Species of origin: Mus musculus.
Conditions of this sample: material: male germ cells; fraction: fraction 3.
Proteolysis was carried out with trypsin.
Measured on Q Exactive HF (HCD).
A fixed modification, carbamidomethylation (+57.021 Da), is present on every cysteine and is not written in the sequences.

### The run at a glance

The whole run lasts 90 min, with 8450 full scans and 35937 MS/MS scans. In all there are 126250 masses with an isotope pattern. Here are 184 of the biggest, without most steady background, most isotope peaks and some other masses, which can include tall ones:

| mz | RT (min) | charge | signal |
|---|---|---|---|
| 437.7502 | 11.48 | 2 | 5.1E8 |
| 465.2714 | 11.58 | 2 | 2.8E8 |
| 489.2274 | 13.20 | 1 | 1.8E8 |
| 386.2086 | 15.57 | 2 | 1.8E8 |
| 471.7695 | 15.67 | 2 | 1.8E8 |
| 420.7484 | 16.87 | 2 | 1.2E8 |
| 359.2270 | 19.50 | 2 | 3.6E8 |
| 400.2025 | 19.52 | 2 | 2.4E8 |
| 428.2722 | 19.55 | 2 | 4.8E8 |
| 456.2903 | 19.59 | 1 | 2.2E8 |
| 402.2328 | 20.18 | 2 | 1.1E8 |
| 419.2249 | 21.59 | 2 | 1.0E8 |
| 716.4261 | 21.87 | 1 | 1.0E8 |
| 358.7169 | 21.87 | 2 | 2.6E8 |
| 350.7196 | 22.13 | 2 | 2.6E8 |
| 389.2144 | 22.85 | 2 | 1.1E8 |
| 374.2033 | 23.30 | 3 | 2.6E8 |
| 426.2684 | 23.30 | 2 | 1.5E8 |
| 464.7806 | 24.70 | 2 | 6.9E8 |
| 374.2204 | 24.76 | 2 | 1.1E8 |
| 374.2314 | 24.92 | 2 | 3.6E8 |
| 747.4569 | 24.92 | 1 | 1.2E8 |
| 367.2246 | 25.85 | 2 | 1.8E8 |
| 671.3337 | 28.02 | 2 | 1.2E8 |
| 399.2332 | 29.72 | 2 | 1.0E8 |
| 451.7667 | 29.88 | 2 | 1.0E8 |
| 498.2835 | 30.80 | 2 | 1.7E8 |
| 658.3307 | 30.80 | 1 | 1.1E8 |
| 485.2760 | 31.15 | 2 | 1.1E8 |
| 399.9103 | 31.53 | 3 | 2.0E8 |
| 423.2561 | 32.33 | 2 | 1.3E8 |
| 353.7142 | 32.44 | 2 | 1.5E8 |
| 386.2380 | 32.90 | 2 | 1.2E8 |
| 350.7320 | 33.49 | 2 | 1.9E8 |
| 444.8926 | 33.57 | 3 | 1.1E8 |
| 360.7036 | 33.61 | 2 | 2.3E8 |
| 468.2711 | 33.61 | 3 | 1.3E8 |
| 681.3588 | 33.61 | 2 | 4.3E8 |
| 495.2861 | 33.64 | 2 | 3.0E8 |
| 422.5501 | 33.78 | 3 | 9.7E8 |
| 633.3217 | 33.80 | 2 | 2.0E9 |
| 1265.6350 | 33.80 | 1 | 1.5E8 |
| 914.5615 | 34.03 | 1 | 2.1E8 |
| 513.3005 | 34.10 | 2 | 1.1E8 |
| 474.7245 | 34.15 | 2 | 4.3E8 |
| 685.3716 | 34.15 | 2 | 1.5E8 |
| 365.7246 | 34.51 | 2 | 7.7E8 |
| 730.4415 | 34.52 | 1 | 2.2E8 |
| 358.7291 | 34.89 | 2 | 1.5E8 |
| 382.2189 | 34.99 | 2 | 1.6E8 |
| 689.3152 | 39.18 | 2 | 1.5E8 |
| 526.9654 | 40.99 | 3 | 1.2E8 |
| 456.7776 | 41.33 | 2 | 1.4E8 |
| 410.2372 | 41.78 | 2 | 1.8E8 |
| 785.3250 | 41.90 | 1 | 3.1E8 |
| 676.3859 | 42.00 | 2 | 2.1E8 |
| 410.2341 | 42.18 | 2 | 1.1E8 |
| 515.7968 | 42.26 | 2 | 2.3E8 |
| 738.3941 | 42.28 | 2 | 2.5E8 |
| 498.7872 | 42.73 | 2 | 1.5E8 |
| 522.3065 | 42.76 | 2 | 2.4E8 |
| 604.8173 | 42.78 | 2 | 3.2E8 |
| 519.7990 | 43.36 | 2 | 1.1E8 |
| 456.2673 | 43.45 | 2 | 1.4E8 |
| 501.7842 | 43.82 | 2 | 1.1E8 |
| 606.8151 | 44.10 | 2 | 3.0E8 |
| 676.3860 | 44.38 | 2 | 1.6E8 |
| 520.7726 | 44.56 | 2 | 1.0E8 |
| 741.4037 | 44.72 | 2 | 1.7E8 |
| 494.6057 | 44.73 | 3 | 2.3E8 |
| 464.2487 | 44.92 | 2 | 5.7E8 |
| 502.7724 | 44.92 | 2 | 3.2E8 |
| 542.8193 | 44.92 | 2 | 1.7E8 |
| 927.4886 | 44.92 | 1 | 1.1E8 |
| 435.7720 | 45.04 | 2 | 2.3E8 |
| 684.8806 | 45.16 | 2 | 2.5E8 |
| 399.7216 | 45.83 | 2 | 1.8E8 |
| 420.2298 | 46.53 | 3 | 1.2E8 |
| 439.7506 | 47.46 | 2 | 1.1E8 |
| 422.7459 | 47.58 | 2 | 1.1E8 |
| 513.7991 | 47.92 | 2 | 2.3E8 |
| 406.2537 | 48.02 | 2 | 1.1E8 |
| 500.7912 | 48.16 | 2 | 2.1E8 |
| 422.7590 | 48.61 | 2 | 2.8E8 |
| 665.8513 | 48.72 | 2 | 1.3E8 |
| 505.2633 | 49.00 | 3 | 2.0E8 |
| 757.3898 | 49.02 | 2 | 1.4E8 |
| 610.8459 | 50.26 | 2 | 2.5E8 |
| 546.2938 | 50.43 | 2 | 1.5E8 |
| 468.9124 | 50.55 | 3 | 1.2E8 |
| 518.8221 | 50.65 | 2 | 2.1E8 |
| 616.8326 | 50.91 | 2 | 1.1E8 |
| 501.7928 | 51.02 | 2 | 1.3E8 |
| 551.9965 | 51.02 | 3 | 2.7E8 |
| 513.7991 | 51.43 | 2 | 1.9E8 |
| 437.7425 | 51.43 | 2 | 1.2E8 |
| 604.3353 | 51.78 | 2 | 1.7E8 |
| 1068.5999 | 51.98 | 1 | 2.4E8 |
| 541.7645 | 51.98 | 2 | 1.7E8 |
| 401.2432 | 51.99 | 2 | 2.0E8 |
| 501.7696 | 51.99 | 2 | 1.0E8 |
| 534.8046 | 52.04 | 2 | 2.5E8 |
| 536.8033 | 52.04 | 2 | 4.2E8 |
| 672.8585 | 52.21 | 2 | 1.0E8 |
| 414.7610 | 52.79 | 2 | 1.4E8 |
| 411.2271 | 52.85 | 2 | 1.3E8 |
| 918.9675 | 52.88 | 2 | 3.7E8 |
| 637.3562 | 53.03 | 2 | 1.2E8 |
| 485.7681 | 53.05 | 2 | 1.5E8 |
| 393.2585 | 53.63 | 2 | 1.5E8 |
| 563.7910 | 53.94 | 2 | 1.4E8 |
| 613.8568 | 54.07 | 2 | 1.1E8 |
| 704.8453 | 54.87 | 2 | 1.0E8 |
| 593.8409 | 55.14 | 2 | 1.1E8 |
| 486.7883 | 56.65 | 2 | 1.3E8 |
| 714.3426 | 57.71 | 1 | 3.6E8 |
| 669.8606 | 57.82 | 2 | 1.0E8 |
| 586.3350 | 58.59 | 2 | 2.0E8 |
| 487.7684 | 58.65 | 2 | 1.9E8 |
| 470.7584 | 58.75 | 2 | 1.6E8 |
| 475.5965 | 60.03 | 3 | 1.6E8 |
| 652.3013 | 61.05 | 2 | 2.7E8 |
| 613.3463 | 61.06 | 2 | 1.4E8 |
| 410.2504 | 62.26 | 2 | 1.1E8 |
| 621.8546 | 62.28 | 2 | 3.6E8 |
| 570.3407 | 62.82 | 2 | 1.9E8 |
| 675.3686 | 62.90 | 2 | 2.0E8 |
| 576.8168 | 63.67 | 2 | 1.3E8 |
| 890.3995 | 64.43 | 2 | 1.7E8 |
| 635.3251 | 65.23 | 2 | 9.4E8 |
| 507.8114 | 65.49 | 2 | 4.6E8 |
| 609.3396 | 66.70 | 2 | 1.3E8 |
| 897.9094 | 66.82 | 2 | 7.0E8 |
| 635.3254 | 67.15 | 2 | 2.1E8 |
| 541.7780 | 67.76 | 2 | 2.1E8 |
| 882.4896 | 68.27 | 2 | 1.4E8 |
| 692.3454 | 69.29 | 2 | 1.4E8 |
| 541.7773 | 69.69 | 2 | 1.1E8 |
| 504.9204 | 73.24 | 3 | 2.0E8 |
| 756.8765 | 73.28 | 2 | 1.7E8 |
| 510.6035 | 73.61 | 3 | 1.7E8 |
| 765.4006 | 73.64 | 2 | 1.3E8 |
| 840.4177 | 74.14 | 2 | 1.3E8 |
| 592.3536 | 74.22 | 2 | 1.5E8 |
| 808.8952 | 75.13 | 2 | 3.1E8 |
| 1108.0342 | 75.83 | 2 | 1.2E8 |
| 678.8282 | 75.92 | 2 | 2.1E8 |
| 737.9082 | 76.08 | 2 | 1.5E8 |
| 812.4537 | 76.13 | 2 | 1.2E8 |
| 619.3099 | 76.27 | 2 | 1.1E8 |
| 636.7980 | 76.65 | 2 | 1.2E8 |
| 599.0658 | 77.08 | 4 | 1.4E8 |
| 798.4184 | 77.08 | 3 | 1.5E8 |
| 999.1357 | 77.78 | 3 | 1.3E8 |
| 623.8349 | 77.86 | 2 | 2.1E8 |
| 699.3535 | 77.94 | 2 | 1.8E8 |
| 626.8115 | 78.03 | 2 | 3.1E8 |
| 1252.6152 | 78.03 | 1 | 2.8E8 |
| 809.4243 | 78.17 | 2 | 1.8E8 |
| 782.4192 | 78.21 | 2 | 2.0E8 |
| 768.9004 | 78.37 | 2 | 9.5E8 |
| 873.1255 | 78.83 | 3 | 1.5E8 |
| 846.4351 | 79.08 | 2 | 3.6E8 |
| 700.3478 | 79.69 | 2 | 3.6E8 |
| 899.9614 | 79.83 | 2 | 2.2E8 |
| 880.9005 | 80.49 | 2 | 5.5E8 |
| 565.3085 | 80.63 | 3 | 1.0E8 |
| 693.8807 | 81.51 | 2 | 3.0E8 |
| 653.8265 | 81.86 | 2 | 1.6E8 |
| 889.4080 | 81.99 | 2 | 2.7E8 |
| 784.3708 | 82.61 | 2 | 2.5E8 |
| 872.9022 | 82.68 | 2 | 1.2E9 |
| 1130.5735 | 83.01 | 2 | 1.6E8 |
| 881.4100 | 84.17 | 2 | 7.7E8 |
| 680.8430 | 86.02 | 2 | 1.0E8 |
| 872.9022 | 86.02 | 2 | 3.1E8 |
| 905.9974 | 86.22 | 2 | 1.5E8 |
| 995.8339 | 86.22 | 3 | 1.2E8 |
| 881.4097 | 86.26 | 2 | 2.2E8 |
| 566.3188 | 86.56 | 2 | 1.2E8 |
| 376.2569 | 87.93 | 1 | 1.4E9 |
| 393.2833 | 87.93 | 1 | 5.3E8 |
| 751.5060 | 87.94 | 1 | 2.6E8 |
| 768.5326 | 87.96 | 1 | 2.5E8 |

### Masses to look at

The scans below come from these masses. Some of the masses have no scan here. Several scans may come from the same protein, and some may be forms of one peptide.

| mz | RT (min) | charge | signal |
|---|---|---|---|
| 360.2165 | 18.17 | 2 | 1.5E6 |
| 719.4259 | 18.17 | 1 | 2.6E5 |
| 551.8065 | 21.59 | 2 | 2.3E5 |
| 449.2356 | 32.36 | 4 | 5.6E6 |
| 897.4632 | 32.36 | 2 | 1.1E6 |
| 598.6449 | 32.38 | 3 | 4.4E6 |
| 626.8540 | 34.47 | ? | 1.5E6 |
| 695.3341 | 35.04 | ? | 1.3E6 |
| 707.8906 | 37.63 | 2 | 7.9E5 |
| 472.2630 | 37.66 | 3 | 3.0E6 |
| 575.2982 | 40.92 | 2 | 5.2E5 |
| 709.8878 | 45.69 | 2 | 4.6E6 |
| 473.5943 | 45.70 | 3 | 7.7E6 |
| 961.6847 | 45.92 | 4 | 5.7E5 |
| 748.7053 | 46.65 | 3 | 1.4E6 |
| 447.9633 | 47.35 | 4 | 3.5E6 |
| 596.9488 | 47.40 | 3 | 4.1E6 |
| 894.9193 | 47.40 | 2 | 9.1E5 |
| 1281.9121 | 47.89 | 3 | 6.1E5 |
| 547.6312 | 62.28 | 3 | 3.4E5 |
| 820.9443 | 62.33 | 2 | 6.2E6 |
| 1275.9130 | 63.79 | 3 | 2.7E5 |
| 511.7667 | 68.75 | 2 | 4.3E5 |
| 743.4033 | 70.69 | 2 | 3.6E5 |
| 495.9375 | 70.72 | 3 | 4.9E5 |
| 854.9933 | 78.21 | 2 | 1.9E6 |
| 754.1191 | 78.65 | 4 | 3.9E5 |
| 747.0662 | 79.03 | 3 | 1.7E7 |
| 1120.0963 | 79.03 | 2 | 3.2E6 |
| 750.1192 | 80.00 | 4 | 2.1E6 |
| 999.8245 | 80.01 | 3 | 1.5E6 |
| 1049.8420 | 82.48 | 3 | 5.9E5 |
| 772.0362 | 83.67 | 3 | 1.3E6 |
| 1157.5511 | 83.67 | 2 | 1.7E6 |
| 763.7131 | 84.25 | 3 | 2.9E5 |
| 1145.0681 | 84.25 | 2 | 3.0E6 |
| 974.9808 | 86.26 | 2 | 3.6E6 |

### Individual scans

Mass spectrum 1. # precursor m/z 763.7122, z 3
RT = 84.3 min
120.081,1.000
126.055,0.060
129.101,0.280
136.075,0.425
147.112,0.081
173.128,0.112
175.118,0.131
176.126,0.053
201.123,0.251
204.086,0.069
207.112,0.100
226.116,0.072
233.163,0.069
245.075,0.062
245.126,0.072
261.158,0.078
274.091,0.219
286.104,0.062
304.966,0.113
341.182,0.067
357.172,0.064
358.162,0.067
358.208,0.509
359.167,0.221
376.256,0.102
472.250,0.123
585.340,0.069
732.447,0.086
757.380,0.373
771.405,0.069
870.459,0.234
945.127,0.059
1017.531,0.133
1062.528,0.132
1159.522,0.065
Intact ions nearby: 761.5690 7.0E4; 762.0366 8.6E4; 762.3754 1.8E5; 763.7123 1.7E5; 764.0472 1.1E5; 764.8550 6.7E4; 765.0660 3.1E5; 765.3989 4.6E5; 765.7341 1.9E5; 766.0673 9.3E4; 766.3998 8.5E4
Leading candidate: VEGSEPTTPFNLFIGN[Deamidated]LNPNK
How sure: probable
From: Nucleolin (Ncl, P09405)
Identified fragments:
mz,ion
120.081,F immonium
129.101,y1-H2O+
147.112,y1+
201.123,a2+
245.126,internal-PF
261.158,y2+
341.182,y3-NH3+
358.208,y3+
359.167,internal-PFN
472.250,y4+
585.340,y5+
757.380,y7+
870.459,y8+
1017.531,y9+
1159.522,b11+

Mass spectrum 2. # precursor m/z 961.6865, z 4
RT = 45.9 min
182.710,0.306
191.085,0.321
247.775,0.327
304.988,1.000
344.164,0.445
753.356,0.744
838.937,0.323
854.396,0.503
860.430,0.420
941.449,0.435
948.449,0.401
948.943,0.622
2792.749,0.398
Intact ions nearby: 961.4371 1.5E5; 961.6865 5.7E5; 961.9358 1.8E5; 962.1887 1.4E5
Leading candidate: QVPVM[Oxidation]QGAGMQGASMQGGSQPGGFSPGQSQVTPQDHEK at M+2
How sure: unlikely
Runners-up: QVPVMQGAGMQGASM[Oxidation]QGGSQPGGFSPGQSQVTPQDHEK at M+2 - unlikely; QVPVMQGAGM[Oxidation]QGASMQGGSQPGGFSPGQSQVTPQDHEK at M+2 - unlikely
The doubt is over which residue is modified.
From: Cleavage stimulation factor subunit 2 (Cstf2, Q8BIQ5), if the peptide is right
Identified fragments for the leading candidate:
mz,ion
344.164,internal-PVM[Oxidation]
753.356,y6+
854.396,y7+
948.449,y18++
948.943,y18++ isotope

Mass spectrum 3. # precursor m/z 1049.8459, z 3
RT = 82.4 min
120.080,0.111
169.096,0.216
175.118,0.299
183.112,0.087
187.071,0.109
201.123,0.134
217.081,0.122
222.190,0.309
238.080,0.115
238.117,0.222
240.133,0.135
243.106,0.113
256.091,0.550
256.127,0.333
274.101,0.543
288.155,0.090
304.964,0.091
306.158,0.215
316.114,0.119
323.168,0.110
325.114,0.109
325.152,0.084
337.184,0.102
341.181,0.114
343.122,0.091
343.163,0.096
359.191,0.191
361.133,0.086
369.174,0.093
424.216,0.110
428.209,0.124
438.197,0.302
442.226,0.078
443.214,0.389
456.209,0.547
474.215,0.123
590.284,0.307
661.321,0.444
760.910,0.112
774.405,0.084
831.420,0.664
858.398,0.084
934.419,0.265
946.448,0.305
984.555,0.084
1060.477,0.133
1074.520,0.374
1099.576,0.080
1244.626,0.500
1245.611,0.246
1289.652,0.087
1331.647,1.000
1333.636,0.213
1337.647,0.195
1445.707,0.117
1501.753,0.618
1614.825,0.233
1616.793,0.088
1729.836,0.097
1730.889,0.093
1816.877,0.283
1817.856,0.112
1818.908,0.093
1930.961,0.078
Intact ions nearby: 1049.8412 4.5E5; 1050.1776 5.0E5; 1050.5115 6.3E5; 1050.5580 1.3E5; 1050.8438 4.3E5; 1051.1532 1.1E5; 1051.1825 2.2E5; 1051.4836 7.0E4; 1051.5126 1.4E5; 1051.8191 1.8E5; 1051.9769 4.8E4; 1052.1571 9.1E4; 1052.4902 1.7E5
Leading candidate: EGSLSPASVSSDTLSDLGISGLQDGLAFHMR
How sure: confident
From: Acetyl-CoA carboxylase 1 (Acaca, Q5SWU9)
Identified fragments:
mz,ion
120.080,F immonium
169.096,internal-PA
175.118,y1+
183.112,internal-SL-H2O
187.071,b2+
201.123,internal-SL
217.081,internal-DT
238.117,internal-SPA-H2O
256.091,b3-H2O+
256.127,internal-SPA
274.101,b3+
288.155,internal-SLS
306.158,y2+
369.174,b4-H2O+
442.226,internal-PASVS
443.214,y3+
456.209,b5-H2O+
474.215,b5+
590.284,y4+
661.321,y5+
774.405,y6+
831.420,y7+
946.448,y8+
1074.520,y9+
1244.626,y11+
1331.647,b14+
1337.647,y26++
1501.753,y14+
1614.825,y15+
1729.836,y16+
1816.877,b19+

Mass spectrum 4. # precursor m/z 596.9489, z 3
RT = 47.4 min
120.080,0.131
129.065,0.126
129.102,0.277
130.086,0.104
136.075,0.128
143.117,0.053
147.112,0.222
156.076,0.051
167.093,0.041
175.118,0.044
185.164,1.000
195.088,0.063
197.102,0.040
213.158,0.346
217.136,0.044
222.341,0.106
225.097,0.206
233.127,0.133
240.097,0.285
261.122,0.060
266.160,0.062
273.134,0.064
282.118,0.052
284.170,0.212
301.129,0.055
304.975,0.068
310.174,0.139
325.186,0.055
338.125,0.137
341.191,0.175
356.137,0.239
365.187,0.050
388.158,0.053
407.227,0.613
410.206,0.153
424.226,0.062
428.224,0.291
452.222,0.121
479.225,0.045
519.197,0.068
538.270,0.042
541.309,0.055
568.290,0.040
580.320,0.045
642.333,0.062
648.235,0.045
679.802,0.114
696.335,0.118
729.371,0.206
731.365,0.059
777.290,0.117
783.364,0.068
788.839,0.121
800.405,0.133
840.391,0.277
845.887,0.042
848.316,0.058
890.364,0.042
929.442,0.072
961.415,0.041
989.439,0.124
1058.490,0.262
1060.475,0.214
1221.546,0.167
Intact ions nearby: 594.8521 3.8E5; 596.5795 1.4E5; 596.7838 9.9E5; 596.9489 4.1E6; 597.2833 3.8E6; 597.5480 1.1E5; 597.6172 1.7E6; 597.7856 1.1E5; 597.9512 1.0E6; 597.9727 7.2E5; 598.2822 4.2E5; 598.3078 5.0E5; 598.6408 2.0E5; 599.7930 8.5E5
Leading candidate: VLMSHYEEAMGLSGHK
How sure: confident
From: NFATC2-interacting protein (Nfatc2ip, O09130)
Identified fragments:
mz,ion
129.102,y1-H2O+
130.086,y1-NH3+
136.075,Y immonium
147.112,y1+
167.093,internal-GH-CO
185.164,a2+
195.088,internal-GH
197.102,internal-SH-CO
213.158,b2+
225.097,internal-SH
266.160,y2-H2O+
273.134,internal-HY-CO
282.118,internal-SGH
284.170,y2+
301.129,internal-HY
338.125,internal-MSH-H2O
341.191,y3+
356.137,internal-MSH
365.187,y7++
388.158,internal-SHY
428.224,y4+
519.197,internal-MSHY
541.309,y5+
568.290,b5+
580.320,y6-H2O+
679.802,y12++
729.371,y7+
788.839,y14++
800.405,y8+
929.442,y9+
989.439,b8+
1058.490,y10+
1060.475,b9+
1221.546,y11+

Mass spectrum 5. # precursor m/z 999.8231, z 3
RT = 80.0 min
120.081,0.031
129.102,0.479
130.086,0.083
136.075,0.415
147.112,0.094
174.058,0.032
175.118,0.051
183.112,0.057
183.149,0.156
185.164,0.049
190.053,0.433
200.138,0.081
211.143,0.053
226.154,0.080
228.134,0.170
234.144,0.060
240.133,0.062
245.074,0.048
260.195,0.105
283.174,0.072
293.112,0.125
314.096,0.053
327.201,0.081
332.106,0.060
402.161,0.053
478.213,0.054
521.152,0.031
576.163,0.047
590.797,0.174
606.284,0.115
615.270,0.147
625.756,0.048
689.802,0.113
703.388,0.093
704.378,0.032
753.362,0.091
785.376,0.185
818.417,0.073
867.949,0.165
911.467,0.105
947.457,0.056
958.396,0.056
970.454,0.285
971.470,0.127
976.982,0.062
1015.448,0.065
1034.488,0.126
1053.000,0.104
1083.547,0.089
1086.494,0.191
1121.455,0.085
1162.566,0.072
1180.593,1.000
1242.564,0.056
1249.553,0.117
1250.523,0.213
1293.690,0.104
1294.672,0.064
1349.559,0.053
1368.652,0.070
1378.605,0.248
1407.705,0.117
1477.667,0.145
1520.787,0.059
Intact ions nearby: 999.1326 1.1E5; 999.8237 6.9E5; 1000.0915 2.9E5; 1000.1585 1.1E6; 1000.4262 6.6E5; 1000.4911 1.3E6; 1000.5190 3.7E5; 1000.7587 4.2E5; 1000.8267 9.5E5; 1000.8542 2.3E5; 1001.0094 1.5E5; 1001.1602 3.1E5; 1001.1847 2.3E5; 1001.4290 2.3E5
Leading candidate: KPPMMSIDDAYEVLNLPIGQGLHDESK
How sure: confident
From: DnaJ heat shock protein family (Hsp40) member C13 (Dnajc13, D4AFX7)
Identified fragments:
mz,ion
129.102,y1-H2O+
130.086,y1-NH3+
136.075,Y immonium
147.112,y1+
183.149,internal-LP-CO
200.138,internal-LN-CO
211.143,internal-LP
226.154,b2+
228.134,internal-LN
234.144,y2+
245.074,internal-DE
293.112,internal-YE
314.096,internal-DES-H2O
327.201,internal-VLN
332.106,internal-DES
478.213,y4+
590.797,y11++
615.270,y5+
689.802,b12++
785.376,y7+
970.454,y9+
1015.448,b9+
1083.547,y10+
1086.494,b10+
1162.566,y11-H2O+
1180.593,y11+
1249.553,b11+
1293.690,y12+
1378.605,b12+
1407.705,y13+
1477.667,b13+
1520.787,y14+

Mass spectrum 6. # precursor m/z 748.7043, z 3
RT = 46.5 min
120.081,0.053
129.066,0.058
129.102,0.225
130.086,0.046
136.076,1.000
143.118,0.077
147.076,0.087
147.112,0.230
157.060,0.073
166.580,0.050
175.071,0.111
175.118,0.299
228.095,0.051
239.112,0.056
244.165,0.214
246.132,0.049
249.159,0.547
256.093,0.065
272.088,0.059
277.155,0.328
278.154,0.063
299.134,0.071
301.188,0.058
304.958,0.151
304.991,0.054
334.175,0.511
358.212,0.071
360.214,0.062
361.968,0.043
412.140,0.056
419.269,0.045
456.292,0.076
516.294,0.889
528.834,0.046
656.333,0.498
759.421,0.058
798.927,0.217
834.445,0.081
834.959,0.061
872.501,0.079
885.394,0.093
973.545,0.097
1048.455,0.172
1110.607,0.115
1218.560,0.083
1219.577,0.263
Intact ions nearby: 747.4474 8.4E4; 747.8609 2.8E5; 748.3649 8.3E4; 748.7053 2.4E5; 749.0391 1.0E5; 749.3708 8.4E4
Leading candidate: SSDGTQAGTSIQHTLKDPIMR at M+1
How sure: probable
From: MAGE family member B1 (Mageb1, Q60761)
Identified fragments:
mz,ion
147.076,a2+
157.060,b2-H2O+
175.071,b2+
175.118,y1+
272.088,b3-H2O+
516.294,y4+
759.421,y6+
798.927,y14++
834.445,y15++
872.501,y7+
973.545,y8+
1110.607,y9+

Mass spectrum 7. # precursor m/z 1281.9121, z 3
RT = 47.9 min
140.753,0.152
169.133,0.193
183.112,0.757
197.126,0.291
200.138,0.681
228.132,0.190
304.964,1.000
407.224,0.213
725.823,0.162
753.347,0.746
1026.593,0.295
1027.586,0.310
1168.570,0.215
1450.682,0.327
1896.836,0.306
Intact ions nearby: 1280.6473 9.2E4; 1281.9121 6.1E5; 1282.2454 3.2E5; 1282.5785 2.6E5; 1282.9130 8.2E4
Leading candidate: QVPVMQGAGM[Oxidation]QGASMQGGSQPGGFSPGQSQVTPQDHEK at M+2
How sure: unlikely
Runners-up: QVPVMQGAGMQGASM[Oxidation]QGGSQPGGFSPGQSQVTPQDHEK at M+2 - unlikely; QVPVM[Oxidation]QGAGMQGASMQGGSQPGGFSPGQSQVTPQDHEK at M+2 - unlikely
The doubt is over which residue is modified.
From: Cleavage stimulation factor subunit 2 (Cstf2, Q8BIQ5), if the peptide is right
Identified fragments for the leading candidate:
mz,ion
200.138,a2+
228.132,b2+
407.224,b4-NH3+
753.347,y6+
1168.570,y10+
1450.682,y13+

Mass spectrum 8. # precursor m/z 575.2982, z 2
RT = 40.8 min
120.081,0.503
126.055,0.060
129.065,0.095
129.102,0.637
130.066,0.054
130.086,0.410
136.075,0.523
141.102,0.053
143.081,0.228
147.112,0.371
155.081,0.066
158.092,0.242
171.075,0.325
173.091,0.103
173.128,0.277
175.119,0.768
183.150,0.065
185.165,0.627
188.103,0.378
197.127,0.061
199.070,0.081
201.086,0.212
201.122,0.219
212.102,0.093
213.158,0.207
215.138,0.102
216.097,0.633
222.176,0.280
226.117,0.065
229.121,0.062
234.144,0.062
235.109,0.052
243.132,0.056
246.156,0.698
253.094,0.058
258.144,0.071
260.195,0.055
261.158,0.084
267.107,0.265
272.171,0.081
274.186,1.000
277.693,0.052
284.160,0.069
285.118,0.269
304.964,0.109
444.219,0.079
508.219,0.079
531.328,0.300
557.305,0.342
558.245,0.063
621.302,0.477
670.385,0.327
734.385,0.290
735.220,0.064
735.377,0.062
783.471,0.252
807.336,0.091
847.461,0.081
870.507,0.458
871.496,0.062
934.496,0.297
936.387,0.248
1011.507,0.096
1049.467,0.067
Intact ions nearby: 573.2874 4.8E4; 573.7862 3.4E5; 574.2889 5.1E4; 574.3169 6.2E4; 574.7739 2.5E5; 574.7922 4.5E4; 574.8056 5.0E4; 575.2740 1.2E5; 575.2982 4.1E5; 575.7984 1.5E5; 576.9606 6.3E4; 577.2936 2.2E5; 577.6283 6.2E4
Leading candidate: NTSLIIM[Oxidation]DAR
How sure: confident
From: Ubiquitin carboxyl-terminal hydrolase 8 (Usp8, Q80U87)
Identified fragments:
mz,ion
158.092,y1-NH3+
175.119,y1+
188.103,a2+
199.070,b2-NH3+
216.097,b2+
246.156,y2+
285.118,b3-H2O+
444.219,y4-CH4SO+
508.219,y4+
557.305,y5-CH4SO+
621.302,y5+
670.385,y6-CH4SO+
734.385,y6+
783.471,y7-CH4SO+
847.461,y7+
870.507,y8-CH4SO+
934.496,y8+

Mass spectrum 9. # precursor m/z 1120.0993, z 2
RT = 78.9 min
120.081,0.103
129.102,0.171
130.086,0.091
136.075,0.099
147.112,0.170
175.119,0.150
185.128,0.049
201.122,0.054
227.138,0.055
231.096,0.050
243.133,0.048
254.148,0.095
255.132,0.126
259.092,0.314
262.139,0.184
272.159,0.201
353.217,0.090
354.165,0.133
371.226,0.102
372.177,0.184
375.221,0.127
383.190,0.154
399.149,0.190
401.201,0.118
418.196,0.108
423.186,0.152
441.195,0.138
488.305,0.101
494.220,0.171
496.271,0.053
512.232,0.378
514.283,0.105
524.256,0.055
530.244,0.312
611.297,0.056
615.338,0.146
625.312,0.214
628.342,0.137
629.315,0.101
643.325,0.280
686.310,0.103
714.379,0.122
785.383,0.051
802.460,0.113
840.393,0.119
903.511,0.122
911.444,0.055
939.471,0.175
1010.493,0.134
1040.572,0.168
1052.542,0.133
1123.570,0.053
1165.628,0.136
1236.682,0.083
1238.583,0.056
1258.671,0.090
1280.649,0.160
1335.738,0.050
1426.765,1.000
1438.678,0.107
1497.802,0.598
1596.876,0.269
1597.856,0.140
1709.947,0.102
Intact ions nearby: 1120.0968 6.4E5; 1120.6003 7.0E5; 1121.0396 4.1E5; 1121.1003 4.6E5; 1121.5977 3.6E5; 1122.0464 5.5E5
Leading candidate: EELSALVAPAFAHTSQVLIDK
How sure: confident
From: Multifunctional protein CAD (Cad, B2RQC6)
Identified fragments:
mz,ion
120.081,F immonium
129.102,y1-H2O+
130.086,y1-NH3+
147.112,y1+
185.128,internal-AL
201.122,internal-LS
231.096,a2+
243.133,internal-EL
254.148,internal-LSA-H2O
259.092,b2+
262.139,y2+
272.159,internal-LSA
354.165,b3-H2O+
371.226,internal-SALV
372.177,b3+
375.221,y3+
401.201,internal-ELSA
441.195,b4-H2O+
488.305,y4+
512.232,b5-H2O+
530.244,b5+
625.312,b6-H2O+
643.325,b6+
802.460,y7+
903.511,y8+
1040.572,y9+
1258.671,y11+
1426.765,y13+
1497.802,y14+
1596.876,y15+
1709.947,y16+

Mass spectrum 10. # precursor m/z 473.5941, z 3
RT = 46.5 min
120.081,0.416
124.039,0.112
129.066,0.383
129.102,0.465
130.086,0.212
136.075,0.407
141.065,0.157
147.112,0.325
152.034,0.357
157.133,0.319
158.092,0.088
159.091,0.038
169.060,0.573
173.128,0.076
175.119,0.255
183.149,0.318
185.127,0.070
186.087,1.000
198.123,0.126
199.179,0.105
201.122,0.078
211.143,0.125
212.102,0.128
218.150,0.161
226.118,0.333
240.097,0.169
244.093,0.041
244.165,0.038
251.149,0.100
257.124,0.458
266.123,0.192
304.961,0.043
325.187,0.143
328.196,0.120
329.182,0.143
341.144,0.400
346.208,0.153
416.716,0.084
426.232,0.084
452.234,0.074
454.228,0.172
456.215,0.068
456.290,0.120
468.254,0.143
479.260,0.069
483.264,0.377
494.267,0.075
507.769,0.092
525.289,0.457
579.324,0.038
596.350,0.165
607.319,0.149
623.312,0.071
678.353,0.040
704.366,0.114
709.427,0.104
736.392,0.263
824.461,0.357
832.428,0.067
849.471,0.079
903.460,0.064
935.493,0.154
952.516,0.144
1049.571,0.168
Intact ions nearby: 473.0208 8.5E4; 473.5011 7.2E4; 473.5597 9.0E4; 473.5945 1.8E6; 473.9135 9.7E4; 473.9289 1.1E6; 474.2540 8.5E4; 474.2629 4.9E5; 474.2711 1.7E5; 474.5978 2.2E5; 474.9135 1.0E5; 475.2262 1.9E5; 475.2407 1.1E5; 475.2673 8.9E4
Leading candidate: GQALPQDLLHQAK
How sure: confident
From: Multifunctional protein CAD (Cad, B2RQC6)
Identified fragments:
mz,ion
129.102,y1-H2O+
130.086,y1-NH3+
147.112,y1+
157.133,internal-AL-CO
158.092,a2+
169.060,b2-NH3+
183.149,internal-LP-CO
185.127,internal-AL
186.087,b2+
198.123,internal-PQ-CO
201.122,y2-NH3+
211.143,internal-LP
218.150,y2+
226.118,internal-PQ
240.097,b3-NH3+
244.093,internal-QD
251.149,internal-LH
257.124,b3+
266.123,internal-HQ
328.196,y3-H2O+
329.182,y3-NH3+
341.144,internal-PQD
346.208,y3+
454.228,internal-LPQD
468.254,y8-NH3++
479.260,internal-DLLH
483.264,y4+
525.289,y9++
579.324,y5-NH3+
596.350,y5+
704.366,internal-PQDLLH
709.427,y6+
824.461,y7+
935.493,y8-NH3+
952.516,y8+
1049.571,y9+

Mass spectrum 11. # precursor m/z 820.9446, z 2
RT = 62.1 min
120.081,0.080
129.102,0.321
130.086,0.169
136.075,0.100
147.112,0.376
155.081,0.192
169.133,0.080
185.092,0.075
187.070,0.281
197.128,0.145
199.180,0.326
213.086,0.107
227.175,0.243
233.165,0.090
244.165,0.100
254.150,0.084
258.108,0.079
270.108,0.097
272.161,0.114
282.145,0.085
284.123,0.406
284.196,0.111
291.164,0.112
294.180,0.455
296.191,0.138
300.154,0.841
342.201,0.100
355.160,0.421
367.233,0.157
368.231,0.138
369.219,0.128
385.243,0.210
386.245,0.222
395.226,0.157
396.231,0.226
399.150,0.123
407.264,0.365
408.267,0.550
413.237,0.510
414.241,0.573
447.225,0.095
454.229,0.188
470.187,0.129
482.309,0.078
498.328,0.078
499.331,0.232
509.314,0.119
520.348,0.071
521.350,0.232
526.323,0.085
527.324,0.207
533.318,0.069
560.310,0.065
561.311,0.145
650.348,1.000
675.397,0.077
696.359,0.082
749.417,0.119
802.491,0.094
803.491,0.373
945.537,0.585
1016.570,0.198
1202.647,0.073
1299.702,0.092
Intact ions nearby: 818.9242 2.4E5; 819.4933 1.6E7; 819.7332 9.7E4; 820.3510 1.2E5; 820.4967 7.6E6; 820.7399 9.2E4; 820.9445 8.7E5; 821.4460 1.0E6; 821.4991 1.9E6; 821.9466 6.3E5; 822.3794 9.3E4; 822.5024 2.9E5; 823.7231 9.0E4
Leading candidate: LLDPGEAPVVPVYSGK
How sure: confident
From: NFATC2-interacting protein (Nfatc2ip, O09130)
Identified fragments:
mz,ion
129.102,y1-H2O+
130.086,y1-NH3+
136.075,Y immonium
147.112,y1+
199.180,a2+
227.175,b2+
258.108,internal-GEA
270.108,internal-DPG
284.123,internal-PGE
291.164,y3+
342.201,b3+
355.160,internal-PGEA
367.233,internal-APVV
399.150,internal-DPGE
447.225,internal-PVYS
454.229,y4+
650.348,y6+
696.359,b7+
749.417,y7+
945.537,y9+
1016.570,y10+
1202.647,y12+
1299.702,y13+

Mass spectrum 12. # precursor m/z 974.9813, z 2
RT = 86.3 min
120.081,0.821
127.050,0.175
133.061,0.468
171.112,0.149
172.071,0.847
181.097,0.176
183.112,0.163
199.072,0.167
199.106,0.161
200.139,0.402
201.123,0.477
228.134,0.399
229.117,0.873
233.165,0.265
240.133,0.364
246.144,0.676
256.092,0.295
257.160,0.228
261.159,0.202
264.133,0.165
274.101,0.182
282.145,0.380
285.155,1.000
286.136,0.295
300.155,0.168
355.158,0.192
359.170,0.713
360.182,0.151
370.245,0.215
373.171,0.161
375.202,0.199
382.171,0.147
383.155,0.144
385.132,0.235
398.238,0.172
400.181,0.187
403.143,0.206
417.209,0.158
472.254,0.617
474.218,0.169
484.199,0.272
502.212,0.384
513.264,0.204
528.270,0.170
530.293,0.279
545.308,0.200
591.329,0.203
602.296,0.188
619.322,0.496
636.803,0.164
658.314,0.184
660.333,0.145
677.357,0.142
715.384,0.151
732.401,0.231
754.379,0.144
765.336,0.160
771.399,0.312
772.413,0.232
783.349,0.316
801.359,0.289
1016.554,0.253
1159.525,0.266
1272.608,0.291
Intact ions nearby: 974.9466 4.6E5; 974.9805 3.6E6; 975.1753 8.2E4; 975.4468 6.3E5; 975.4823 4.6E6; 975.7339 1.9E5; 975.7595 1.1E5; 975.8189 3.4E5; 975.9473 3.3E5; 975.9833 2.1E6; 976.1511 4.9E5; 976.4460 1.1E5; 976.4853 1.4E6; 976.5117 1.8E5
Against scan 1, this peptide measures about 340.17 Da lighter. The peaks in common include scan 1's b11+. Moved by the same mass: that scan's y7+ to 417.209 (y4+ here), y8+ to 530.293 (y5+ here), y9+ to 677.357 (y6+ here).
Leading candidate: VEGSEPTTPFNLFIGNLN
How sure: confident
From: Nucleolin (Ncl, P09405)
Identified fragments:
mz,ion
120.081,F immonium
133.061,y1+
201.123,a2+
228.134,y2-H2O+
229.117,b2+
246.144,y2+
256.092,internal-EGS-H2O
274.101,internal-EGS
282.145,internal-PTT-H2O
285.155,internal-IGN
286.136,b3+
300.155,internal-PTT
355.158,b4-H2O+
359.170,internal-PFN
373.171,b4+
375.202,internal-FNL
398.238,internal-IGNL
400.181,y4-NH3+
403.143,internal-EGSE
417.209,y4+
472.254,internal-PFNL
474.218,a5+
484.199,b5-H2O+
502.212,b5+
513.264,y5-NH3+
530.293,y5+
619.322,internal-PFNLF
658.314,internal-PTTPFN
660.333,y6-NH3+
677.357,y6+
732.401,internal-PFNLFI
783.349,b8-H2O+
801.359,b8+
1159.525,b11+
1272.608,b12+

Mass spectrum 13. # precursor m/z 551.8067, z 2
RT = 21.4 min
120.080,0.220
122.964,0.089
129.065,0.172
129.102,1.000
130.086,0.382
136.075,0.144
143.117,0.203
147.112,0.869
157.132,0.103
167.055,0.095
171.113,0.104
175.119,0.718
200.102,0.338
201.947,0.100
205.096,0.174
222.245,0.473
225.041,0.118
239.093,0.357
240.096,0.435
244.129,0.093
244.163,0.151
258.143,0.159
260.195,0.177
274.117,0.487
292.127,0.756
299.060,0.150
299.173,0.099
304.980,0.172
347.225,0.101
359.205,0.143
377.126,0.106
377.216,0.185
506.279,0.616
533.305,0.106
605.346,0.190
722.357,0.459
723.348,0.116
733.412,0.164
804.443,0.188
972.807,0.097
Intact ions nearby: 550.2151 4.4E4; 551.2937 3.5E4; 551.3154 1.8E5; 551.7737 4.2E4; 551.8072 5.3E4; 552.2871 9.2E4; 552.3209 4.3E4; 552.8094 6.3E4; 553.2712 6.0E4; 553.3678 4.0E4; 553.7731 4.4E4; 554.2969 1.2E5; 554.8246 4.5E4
Leading candidate: QAVSDLQTLK
How sure: likely
From: Spermatogenesis-associated protein 1 (Spata1, Q9D5R4), if the peptide is right
Identified fragments:
mz,ion
129.102,y1-H2O+
130.086,y1-NH3+
147.112,y1+
200.102,b2+
258.143,internal-AVS
260.195,y2+
299.173,b3+
359.205,y6++
804.443,y7+

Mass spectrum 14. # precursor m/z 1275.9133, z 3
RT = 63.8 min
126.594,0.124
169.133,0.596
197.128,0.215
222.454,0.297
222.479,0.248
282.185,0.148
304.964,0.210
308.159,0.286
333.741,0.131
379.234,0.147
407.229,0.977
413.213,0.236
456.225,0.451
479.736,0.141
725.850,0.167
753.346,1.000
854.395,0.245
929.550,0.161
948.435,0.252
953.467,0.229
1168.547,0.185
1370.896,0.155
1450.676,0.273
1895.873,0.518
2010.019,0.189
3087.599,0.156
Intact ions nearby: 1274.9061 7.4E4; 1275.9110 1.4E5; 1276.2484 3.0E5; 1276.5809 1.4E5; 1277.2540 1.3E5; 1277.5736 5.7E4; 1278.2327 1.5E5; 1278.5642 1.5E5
Leading candidate: QVPVMQGAGMQGASMQGGSQPGGFSPGQSQVTPQDHEK
How sure: possible
From: Cleavage stimulation factor subunit 2 (Cstf2, Q8BIQ5), if the peptide is right
Identified fragments:
mz,ion
169.133,internal-VP-CO
197.128,internal-VP
308.159,b3-NH3+
407.229,b4-NH3+
413.213,y3+
456.225,internal-PVMQ
725.850,y13++
753.346,y6+
854.395,y7+
948.435,y18++
953.467,y8+
1168.547,y10+
1450.676,y13+
1895.873,y18+

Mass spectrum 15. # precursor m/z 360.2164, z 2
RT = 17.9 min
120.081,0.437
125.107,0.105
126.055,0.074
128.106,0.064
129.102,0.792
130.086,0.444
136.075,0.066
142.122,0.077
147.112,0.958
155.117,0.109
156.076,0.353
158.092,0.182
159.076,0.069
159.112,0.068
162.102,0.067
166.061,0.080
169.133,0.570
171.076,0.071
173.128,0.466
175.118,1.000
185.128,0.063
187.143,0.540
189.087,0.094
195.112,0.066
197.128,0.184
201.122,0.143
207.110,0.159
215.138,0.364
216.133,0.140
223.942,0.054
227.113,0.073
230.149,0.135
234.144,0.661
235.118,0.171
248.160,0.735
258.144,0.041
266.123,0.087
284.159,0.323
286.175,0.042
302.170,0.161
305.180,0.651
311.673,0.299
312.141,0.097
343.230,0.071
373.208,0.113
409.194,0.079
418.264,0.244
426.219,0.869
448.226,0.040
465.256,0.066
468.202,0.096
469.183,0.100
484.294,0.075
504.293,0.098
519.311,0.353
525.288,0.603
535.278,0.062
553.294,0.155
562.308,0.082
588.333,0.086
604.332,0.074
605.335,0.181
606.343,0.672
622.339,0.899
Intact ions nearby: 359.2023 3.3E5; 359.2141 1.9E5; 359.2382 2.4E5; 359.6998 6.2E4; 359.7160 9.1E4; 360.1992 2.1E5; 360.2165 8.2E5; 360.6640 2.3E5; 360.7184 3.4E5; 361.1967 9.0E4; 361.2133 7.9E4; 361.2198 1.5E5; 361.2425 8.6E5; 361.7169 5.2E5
Leading candidate: LSTLASK
How sure: confident
From: Protein CIP2A (Cip2a, Q8BWY9)
Identified fragments:
mz,ion
129.102,y1-H2O+
130.086,y1-NH3+
147.112,y1+
173.128,a2+
201.122,b2+
216.133,y2-H2O+
234.144,y2+
284.159,b3-H2O+
286.175,internal-TLA
302.170,b3+
305.180,y3+
373.208,internal-STLA
418.264,y4+
519.311,y5+
588.333,y6-H2O+
606.343,y6+

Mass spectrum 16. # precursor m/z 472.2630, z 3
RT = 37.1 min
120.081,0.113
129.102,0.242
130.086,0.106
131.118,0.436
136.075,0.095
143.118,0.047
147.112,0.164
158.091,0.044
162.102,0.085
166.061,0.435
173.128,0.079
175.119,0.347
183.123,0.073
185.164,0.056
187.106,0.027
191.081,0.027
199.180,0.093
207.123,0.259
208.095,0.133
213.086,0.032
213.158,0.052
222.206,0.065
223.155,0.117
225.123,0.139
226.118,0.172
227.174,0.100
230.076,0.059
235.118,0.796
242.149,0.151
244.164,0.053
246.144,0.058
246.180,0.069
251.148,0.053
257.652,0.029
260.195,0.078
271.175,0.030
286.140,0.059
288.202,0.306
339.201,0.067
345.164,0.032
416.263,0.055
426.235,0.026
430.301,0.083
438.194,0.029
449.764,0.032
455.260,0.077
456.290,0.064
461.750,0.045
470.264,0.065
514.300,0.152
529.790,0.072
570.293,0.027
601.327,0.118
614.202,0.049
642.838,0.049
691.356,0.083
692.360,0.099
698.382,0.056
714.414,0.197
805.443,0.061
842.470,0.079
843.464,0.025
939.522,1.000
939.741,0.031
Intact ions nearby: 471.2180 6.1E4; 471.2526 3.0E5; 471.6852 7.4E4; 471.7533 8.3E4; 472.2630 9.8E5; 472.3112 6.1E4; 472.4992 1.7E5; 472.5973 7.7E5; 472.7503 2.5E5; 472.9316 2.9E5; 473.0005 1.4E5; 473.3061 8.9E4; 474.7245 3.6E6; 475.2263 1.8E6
Leading candidate: LQPHPQLSPEIR
How sure: confident
From: Bystin (Bysl, O54825)
Identified fragments:
mz,ion
158.091,y1-NH3+
175.119,y1+
225.123,b2-NH3+
242.149,b2+
257.652,y4++
271.175,y2-NH3+
288.202,y2+
339.201,b3+
426.235,internal-PQLS
461.750,y8-NH3++
470.264,y8++
514.300,y4+
529.790,y9-H2O++
601.327,y5+
642.838,y11-NH3++
714.414,y6+
842.470,y7+
939.522,y8+

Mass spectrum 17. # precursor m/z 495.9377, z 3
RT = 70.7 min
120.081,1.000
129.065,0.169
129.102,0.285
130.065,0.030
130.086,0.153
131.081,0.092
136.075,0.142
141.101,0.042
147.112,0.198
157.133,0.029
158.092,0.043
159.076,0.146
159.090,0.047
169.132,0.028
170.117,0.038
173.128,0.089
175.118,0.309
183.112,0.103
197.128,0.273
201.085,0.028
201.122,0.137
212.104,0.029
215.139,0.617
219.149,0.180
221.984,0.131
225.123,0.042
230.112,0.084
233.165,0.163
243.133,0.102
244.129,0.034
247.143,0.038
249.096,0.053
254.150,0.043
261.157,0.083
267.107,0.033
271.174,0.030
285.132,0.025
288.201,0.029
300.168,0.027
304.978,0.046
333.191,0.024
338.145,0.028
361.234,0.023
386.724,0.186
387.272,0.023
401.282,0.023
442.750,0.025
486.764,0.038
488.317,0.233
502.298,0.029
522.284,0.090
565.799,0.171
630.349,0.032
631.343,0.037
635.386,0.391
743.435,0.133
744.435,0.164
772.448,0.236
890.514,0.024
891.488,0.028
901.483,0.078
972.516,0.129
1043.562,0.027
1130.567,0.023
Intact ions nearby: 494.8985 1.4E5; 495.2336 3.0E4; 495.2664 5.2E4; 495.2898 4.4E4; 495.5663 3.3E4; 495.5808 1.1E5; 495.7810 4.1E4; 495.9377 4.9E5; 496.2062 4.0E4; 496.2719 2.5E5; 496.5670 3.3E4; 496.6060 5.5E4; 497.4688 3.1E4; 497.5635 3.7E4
Leading candidate: EILSAAEHFSLIR
How sure: confident
From: Mex3 RNA binding family member D (Mex3d, D3YTR3)
Identified fragments:
mz,ion
120.081,F immonium
131.081,internal-SA-CO
158.092,y1-NH3+
159.076,internal-SA
173.128,internal-LS-CO
175.118,y1+
183.112,internal-LS-H2O
201.085,internal-AE
201.122,internal-LS
212.104,internal-SAA-H2O
215.139,a2+
225.123,b2-H2O+
230.112,internal-SAA
243.133,b2+
249.096,internal-EH-H2O
267.107,internal-EH
271.174,y2-NH3+
285.132,internal-HF
288.201,y2+
338.145,internal-AEH
386.724,y6++
401.282,y3+
486.764,y8++
488.317,y4+
522.284,y9++
565.799,y10++
635.386,y5+
772.448,y6+
901.483,y7+
972.516,y8+
1043.562,y9+

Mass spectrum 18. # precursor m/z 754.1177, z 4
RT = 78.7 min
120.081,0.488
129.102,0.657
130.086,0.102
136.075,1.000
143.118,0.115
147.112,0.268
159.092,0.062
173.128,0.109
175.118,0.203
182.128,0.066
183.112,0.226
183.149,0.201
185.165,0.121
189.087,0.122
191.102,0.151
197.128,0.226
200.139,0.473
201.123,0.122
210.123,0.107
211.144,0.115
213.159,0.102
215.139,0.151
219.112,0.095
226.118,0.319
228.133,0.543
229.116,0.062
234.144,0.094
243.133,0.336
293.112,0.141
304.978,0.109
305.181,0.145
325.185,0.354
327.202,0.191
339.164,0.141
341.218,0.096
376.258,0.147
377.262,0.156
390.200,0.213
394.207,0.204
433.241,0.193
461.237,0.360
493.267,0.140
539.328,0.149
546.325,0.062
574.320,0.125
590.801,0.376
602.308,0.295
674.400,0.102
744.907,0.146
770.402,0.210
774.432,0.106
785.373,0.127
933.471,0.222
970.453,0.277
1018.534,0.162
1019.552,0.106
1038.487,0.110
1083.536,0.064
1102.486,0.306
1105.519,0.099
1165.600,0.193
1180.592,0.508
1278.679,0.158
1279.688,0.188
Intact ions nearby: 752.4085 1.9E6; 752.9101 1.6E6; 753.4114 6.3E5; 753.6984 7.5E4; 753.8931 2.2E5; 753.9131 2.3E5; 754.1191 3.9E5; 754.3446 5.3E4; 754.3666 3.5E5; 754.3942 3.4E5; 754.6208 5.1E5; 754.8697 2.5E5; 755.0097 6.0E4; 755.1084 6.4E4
Compared with scan 5, this peptide measures about 15.99 Da heavier. Recurring here: that scan's y1+, y2+, y7+, y9+, y10+, y11+ and y11++. Shifted by that mass: scan 5's b10+ to 1102.486.
Leading candidate: KPPMM[Oxidation]SIDDAYEVLNLPIGQGLHDESK
How sure: possible
Runners-up: KPPM[Oxidation]MSIDDAYEVLNLPIGQGLHDESK - possible
The doubt is over which residue is modified.
From: DnaJ heat shock protein family (Hsp40) member C13 (Dnajc13, D4AFX7)
Identified fragments for the leading candidate:
mz,ion
129.102,y1-H2O+
130.086,y1-NH3+
136.075,Y immonium
147.112,y1+
219.112,b4-NH3++
234.144,y2+
325.185,internal-NLP
327.202,internal-VLN
341.218,internal-LNL
394.207,y11+++
590.801,y11++
785.373,y7+
970.453,y9+
1038.487,b10-CH4SO+
1083.536,y10+
1102.486,b10+
1180.592,y11+

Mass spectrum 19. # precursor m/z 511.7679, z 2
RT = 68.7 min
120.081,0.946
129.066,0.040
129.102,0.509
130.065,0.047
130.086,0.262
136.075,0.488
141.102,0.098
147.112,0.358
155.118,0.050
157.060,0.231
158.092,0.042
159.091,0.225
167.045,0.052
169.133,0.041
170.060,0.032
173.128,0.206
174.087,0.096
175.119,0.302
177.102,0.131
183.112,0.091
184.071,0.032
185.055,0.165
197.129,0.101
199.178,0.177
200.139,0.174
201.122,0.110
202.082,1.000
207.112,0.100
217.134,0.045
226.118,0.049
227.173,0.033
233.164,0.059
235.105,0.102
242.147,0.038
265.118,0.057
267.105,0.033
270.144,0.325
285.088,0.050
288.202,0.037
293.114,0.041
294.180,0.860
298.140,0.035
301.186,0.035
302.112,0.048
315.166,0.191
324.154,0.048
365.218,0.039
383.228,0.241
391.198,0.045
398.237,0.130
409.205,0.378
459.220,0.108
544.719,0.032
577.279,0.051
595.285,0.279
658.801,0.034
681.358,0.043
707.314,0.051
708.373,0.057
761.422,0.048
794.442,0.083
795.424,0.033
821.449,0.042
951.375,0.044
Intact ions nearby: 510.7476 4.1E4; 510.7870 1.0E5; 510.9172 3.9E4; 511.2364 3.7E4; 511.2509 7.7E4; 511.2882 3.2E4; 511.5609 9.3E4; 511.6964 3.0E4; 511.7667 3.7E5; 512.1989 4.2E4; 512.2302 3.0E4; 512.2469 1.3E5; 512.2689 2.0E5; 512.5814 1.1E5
Leading candidate: SNLIWN[Deamidated]FK
How sure: confident
From: DnaJ heat shock protein family (Hsp40) member C13 (Dnajc13, D4AFX7)
Identified fragments:
mz,ion
120.081,F immonium
129.102,y1-H2O+
130.086,y1-NH3+
147.112,y1+
159.091,W immonium
174.087,a2+
184.071,b2-H2O+
185.055,b2-NH3+
199.178,internal-LI-CO
202.082,b2+
227.173,internal-LI
294.180,y2+
298.140,b3-NH3+
302.112,internal-WN[Deamidated]
315.166,b3+
391.198,y3-H2O+
409.205,y3+
577.279,y4-H2O+
595.285,y4+
708.373,y5+
821.449,y6+

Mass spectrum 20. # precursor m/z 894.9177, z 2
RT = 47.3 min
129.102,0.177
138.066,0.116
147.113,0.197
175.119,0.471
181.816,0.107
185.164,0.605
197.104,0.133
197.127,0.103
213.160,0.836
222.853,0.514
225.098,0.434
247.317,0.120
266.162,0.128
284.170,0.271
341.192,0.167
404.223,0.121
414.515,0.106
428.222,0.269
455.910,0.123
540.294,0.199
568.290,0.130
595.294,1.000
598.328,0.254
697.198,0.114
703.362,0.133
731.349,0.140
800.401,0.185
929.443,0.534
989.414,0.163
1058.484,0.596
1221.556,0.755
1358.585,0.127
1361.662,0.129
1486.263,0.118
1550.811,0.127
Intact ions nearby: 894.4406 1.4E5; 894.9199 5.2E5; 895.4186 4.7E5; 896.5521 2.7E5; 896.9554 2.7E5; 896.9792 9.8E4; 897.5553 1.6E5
Same neutral mass as scan 4, at another charge and at about the same time. Recurring here: that scan's y1+, y2+, y3+, y4+, y8+, y9+, y10+ and y11+.
Leading candidate: VLMSHYEEAMGLSGHK
How sure: confident
From: NFATC2-interacting protein (Nfatc2ip, O09130)
Identified fragments:
mz,ion
129.102,y1-H2O+
147.113,y1+
185.164,a2+
197.104,internal-SH-CO
213.160,b2+
225.098,internal-SH
266.162,y2-H2O+
284.170,y2+
341.192,y3+
428.222,y4+
540.294,a5+
568.290,b5+
598.328,y6+
731.349,b6+
800.401,y8+
929.443,y9+
1058.484,y10+
1221.556,y11+
1358.585,y12+

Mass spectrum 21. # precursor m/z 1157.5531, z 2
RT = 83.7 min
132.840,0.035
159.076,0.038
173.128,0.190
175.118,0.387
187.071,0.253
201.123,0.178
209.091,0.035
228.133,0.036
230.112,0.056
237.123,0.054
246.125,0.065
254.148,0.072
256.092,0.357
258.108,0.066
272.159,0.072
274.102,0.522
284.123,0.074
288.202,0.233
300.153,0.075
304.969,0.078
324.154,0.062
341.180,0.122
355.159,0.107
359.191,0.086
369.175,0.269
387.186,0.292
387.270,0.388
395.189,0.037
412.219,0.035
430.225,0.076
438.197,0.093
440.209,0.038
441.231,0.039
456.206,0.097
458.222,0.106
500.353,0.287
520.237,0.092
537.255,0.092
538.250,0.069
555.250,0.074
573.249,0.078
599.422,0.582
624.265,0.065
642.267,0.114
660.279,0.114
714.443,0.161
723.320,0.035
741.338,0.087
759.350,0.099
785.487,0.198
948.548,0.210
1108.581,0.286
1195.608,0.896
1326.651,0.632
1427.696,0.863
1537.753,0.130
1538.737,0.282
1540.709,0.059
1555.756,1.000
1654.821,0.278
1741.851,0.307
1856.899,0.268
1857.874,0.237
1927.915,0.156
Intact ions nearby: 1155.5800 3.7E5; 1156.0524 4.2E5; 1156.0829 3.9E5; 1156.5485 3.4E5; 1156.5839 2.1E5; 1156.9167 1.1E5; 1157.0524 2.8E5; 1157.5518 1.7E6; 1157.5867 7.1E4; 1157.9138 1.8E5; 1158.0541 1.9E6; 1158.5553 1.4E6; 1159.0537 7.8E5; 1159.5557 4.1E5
Leading candidate: GESLADSVQTMSCYADVIVLR
How sure: confident
From: Multifunctional protein CAD (Cad, B2RQC6)
Identified fragments:
mz,ion
159.076,a2+
173.128,internal-SL-CO
175.118,y1+
187.071,b2+
201.123,internal-SL
228.133,internal-VQ
230.112,internal-QT
254.148,internal-SLA-H2O
256.092,b3-H2O+
272.159,internal-SLA
274.102,b3+
288.202,y2+
300.153,internal-LAD
359.191,a4+
369.175,b4-H2O+
387.186,b4+
387.270,y3+
430.225,a5+
440.209,b5-H2O+
458.222,b5+
500.353,y4+
573.249,b6+
599.422,y5+
642.267,b7-H2O+
660.279,b7+
714.443,y6+
741.338,b8-H2O+
759.350,b8+
785.487,y7+
948.548,y8+
1108.581,y9+
1195.608,y10+
1326.651,y11+
1427.696,y12+
1537.753,y13-H2O+
1538.737,y13-NH3+
1555.756,y13+
1654.821,y14+
1741.851,y15+
1927.915,y17+

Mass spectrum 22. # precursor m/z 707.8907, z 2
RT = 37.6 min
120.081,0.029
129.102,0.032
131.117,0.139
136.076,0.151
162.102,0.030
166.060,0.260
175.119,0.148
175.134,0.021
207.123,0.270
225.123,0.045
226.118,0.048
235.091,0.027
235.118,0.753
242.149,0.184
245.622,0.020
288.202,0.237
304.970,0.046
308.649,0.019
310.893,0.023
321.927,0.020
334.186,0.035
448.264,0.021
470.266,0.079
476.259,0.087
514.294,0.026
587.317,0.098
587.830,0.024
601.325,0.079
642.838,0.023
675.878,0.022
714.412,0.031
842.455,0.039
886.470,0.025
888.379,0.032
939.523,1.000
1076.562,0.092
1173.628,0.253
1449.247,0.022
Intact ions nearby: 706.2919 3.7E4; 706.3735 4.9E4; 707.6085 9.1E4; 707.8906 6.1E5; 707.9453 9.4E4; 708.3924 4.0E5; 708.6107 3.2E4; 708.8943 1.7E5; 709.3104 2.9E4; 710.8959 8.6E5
The same neutral mass as scan 16, at another charge. Shared peaks include that scan's b2+, y1+, y2+, y4+, y5+, y6+, y8+ and y8++.
Leading candidate: LQPHPQLSPEIR
How sure: confident
From: Bystin (Bysl, O54825)
Identified fragments:
mz,ion
175.119,y1+
207.123,internal-PH-CO
225.123,b2-NH3+
226.118,internal-QP
235.118,internal-PH
242.149,b2+
288.202,y2+
448.264,a4+
470.266,y8++
476.259,b4+
514.294,y4+
587.317,y10++
601.325,y5+
642.838,y11-NH3++
714.412,y6+
939.523,y8+
1173.628,y10+

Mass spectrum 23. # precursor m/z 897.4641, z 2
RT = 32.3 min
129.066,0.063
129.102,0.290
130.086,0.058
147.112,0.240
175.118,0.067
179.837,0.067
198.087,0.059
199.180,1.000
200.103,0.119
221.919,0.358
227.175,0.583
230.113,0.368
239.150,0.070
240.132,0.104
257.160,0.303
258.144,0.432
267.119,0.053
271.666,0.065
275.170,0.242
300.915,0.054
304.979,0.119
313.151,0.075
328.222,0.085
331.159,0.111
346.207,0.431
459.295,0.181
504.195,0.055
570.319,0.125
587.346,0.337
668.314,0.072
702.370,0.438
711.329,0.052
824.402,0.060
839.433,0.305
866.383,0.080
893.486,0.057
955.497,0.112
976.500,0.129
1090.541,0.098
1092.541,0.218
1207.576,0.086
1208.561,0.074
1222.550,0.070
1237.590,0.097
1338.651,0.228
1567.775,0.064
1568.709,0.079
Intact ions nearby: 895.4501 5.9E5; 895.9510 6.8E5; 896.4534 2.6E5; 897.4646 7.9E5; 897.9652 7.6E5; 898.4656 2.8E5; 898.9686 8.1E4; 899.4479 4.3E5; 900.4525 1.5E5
Leading candidate: LITQTFNHHN[Deamidated]QLAQK
How sure: confident
From: Nuclear migration protein nudC (Nudc, O35685)
Identified fragments:
mz,ion
129.102,y1-H2O+
130.086,y1-NH3+
147.112,y1+
199.180,a2+
200.103,internal-AQ
227.175,b2+
230.113,internal-TQ
257.160,y2-H2O+
258.144,y2-NH3+
275.170,y2+
313.151,internal-TQT-H2O
328.222,b3+
331.159,internal-TQT
346.207,y3+
459.295,y4+
504.195,internal-NHHN[Deamidated]
570.319,y5-NH3+
587.346,y5+
668.314,b11++
702.370,y6+
824.402,b14++
839.433,y7+
955.497,b8+
976.500,y8+
1090.541,y9+
1092.541,b9+
1207.576,b10+
1237.590,y10+
1338.651,y11+
1567.775,y13+

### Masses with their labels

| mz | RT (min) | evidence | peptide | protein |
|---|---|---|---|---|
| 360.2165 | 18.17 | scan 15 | LSTLASK | Cip2a |
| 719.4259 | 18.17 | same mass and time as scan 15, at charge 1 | LSTLASK | Cip2a |
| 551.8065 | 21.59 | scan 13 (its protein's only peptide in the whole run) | QAVSDLQTLK (uncertain) | Spata1, if the peptide is right (rests on one peptide) |
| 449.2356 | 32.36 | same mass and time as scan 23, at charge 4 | LITQTFNHHN[Deamidated]QLAQK | Nudc |
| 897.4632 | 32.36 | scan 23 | LITQTFNHHN[Deamidated]QLAQK | Nudc |
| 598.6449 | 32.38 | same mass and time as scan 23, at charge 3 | LITQTFNHHN[Deamidated]QLAQK | Nudc |
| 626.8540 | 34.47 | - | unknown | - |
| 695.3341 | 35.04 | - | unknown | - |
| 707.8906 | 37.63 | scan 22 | LQPHPQLSPEIR | Bysl |
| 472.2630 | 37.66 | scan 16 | LQPHPQLSPEIR | Bysl |
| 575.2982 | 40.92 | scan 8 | NTSLIIM[Oxidation]DAR | Usp8 |
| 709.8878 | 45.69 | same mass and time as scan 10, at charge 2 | GQALPQDLLHQAK | Cad |
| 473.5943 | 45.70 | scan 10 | GQALPQDLLHQAK | Cad |
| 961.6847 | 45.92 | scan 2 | QVPVM[Oxidation]QGAGMQGASMQGGSQPGGFSPGQSQVTPQDHEK at M+2 (only a guess) | Cstf2, if the peptide is right |
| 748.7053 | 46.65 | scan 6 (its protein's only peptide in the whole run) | SSDGTQAGTSIQHTLKDPIMR at M+1 | Mageb1 (rests on one peptide) |
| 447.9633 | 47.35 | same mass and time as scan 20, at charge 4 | VLMSHYEEAMGLSGHK | Nfatc2ip |
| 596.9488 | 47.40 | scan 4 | VLMSHYEEAMGLSGHK | Nfatc2ip |
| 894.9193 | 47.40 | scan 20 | VLMSHYEEAMGLSGHK | Nfatc2ip |
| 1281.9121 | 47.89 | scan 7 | QVPVMQGAGM[Oxidation]QGASMQGGSQPGGFSPGQSQVTPQDHEK at M+2 (only a guess) | Cstf2, if the peptide is right |
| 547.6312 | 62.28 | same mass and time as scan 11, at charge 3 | LLDPGEAPVVPVYSGK | Nfatc2ip |
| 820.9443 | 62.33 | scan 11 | LLDPGEAPVVPVYSGK | Nfatc2ip |
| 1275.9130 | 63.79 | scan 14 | QVPVMQGAGMQGASMQGGSQPGGFSPGQSQVTPQDHEK (uncertain) | Cstf2, if the peptide is right |
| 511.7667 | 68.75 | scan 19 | SNLIWN[Deamidated]FK | Dnajc13 |
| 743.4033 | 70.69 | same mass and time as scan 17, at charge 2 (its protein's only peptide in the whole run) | EILSAAEHFSLIR | Mex3d (rests on one peptide) |
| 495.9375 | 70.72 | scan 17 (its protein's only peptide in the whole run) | EILSAAEHFSLIR | Mex3d (rests on one peptide) |
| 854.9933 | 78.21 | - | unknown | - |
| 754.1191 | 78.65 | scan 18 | KPPMM[Oxidation]SIDDAYEVLNLPIGQGLHDESK (site uncertain) | Dnajc13 |
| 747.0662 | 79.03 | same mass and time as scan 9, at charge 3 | EELSALVAPAFAHTSQVLIDK | Cad |
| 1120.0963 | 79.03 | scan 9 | EELSALVAPAFAHTSQVLIDK | Cad |
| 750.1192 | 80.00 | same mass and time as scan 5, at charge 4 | KPPMMSIDDAYEVLNLPIGQGLHDESK | Dnajc13 |
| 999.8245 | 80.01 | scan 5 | KPPMMSIDDAYEVLNLPIGQGLHDESK | Dnajc13 |
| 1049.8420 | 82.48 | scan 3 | EGSLSPASVSSDTLSDLGISGLQDGLAFHMR | Acaca |
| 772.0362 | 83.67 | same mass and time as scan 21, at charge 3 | GESLADSVQTMSCYADVIVLR | Cad |
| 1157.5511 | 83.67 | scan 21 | GESLADSVQTMSCYADVIVLR | Cad |
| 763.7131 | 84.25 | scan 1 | VEGSEPTTPFNLFIGN[Deamidated]LNPNK | Ncl |
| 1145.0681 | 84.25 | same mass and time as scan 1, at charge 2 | VEGSEPTTPFNLFIGN[Deamidated]LNPNK | Ncl |
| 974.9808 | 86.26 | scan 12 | VEGSEPTTPFNLFIGNLN | Ncl |

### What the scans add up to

- Scans 1 and 12: 2 peptides of Nucleolin (Ncl, P09405). These scans cover residues 300-320 of its 707 residues.
- Scans 4, 11 and 20: 2 peptides of NFATC2-interacting protein (Nfatc2ip, O09130). These scans cover residues 105-120 and 366-381 of its 412 residues.
- Scans 5, 18 and 19: 2 peptides of DnaJ heat shock protein family (Hsp40) member C13 (Dnajc13, D4AFX7). These scans cover residues 777-784 and 1298-1324 of its 2248 residues.
- Scans 9, 10 and 21: 3 peptides of Multifunctional protein CAD (Cad, B2RQC6). These scans cover residues 572-592, 855-867 and 2004-2024 of its 2225 residues.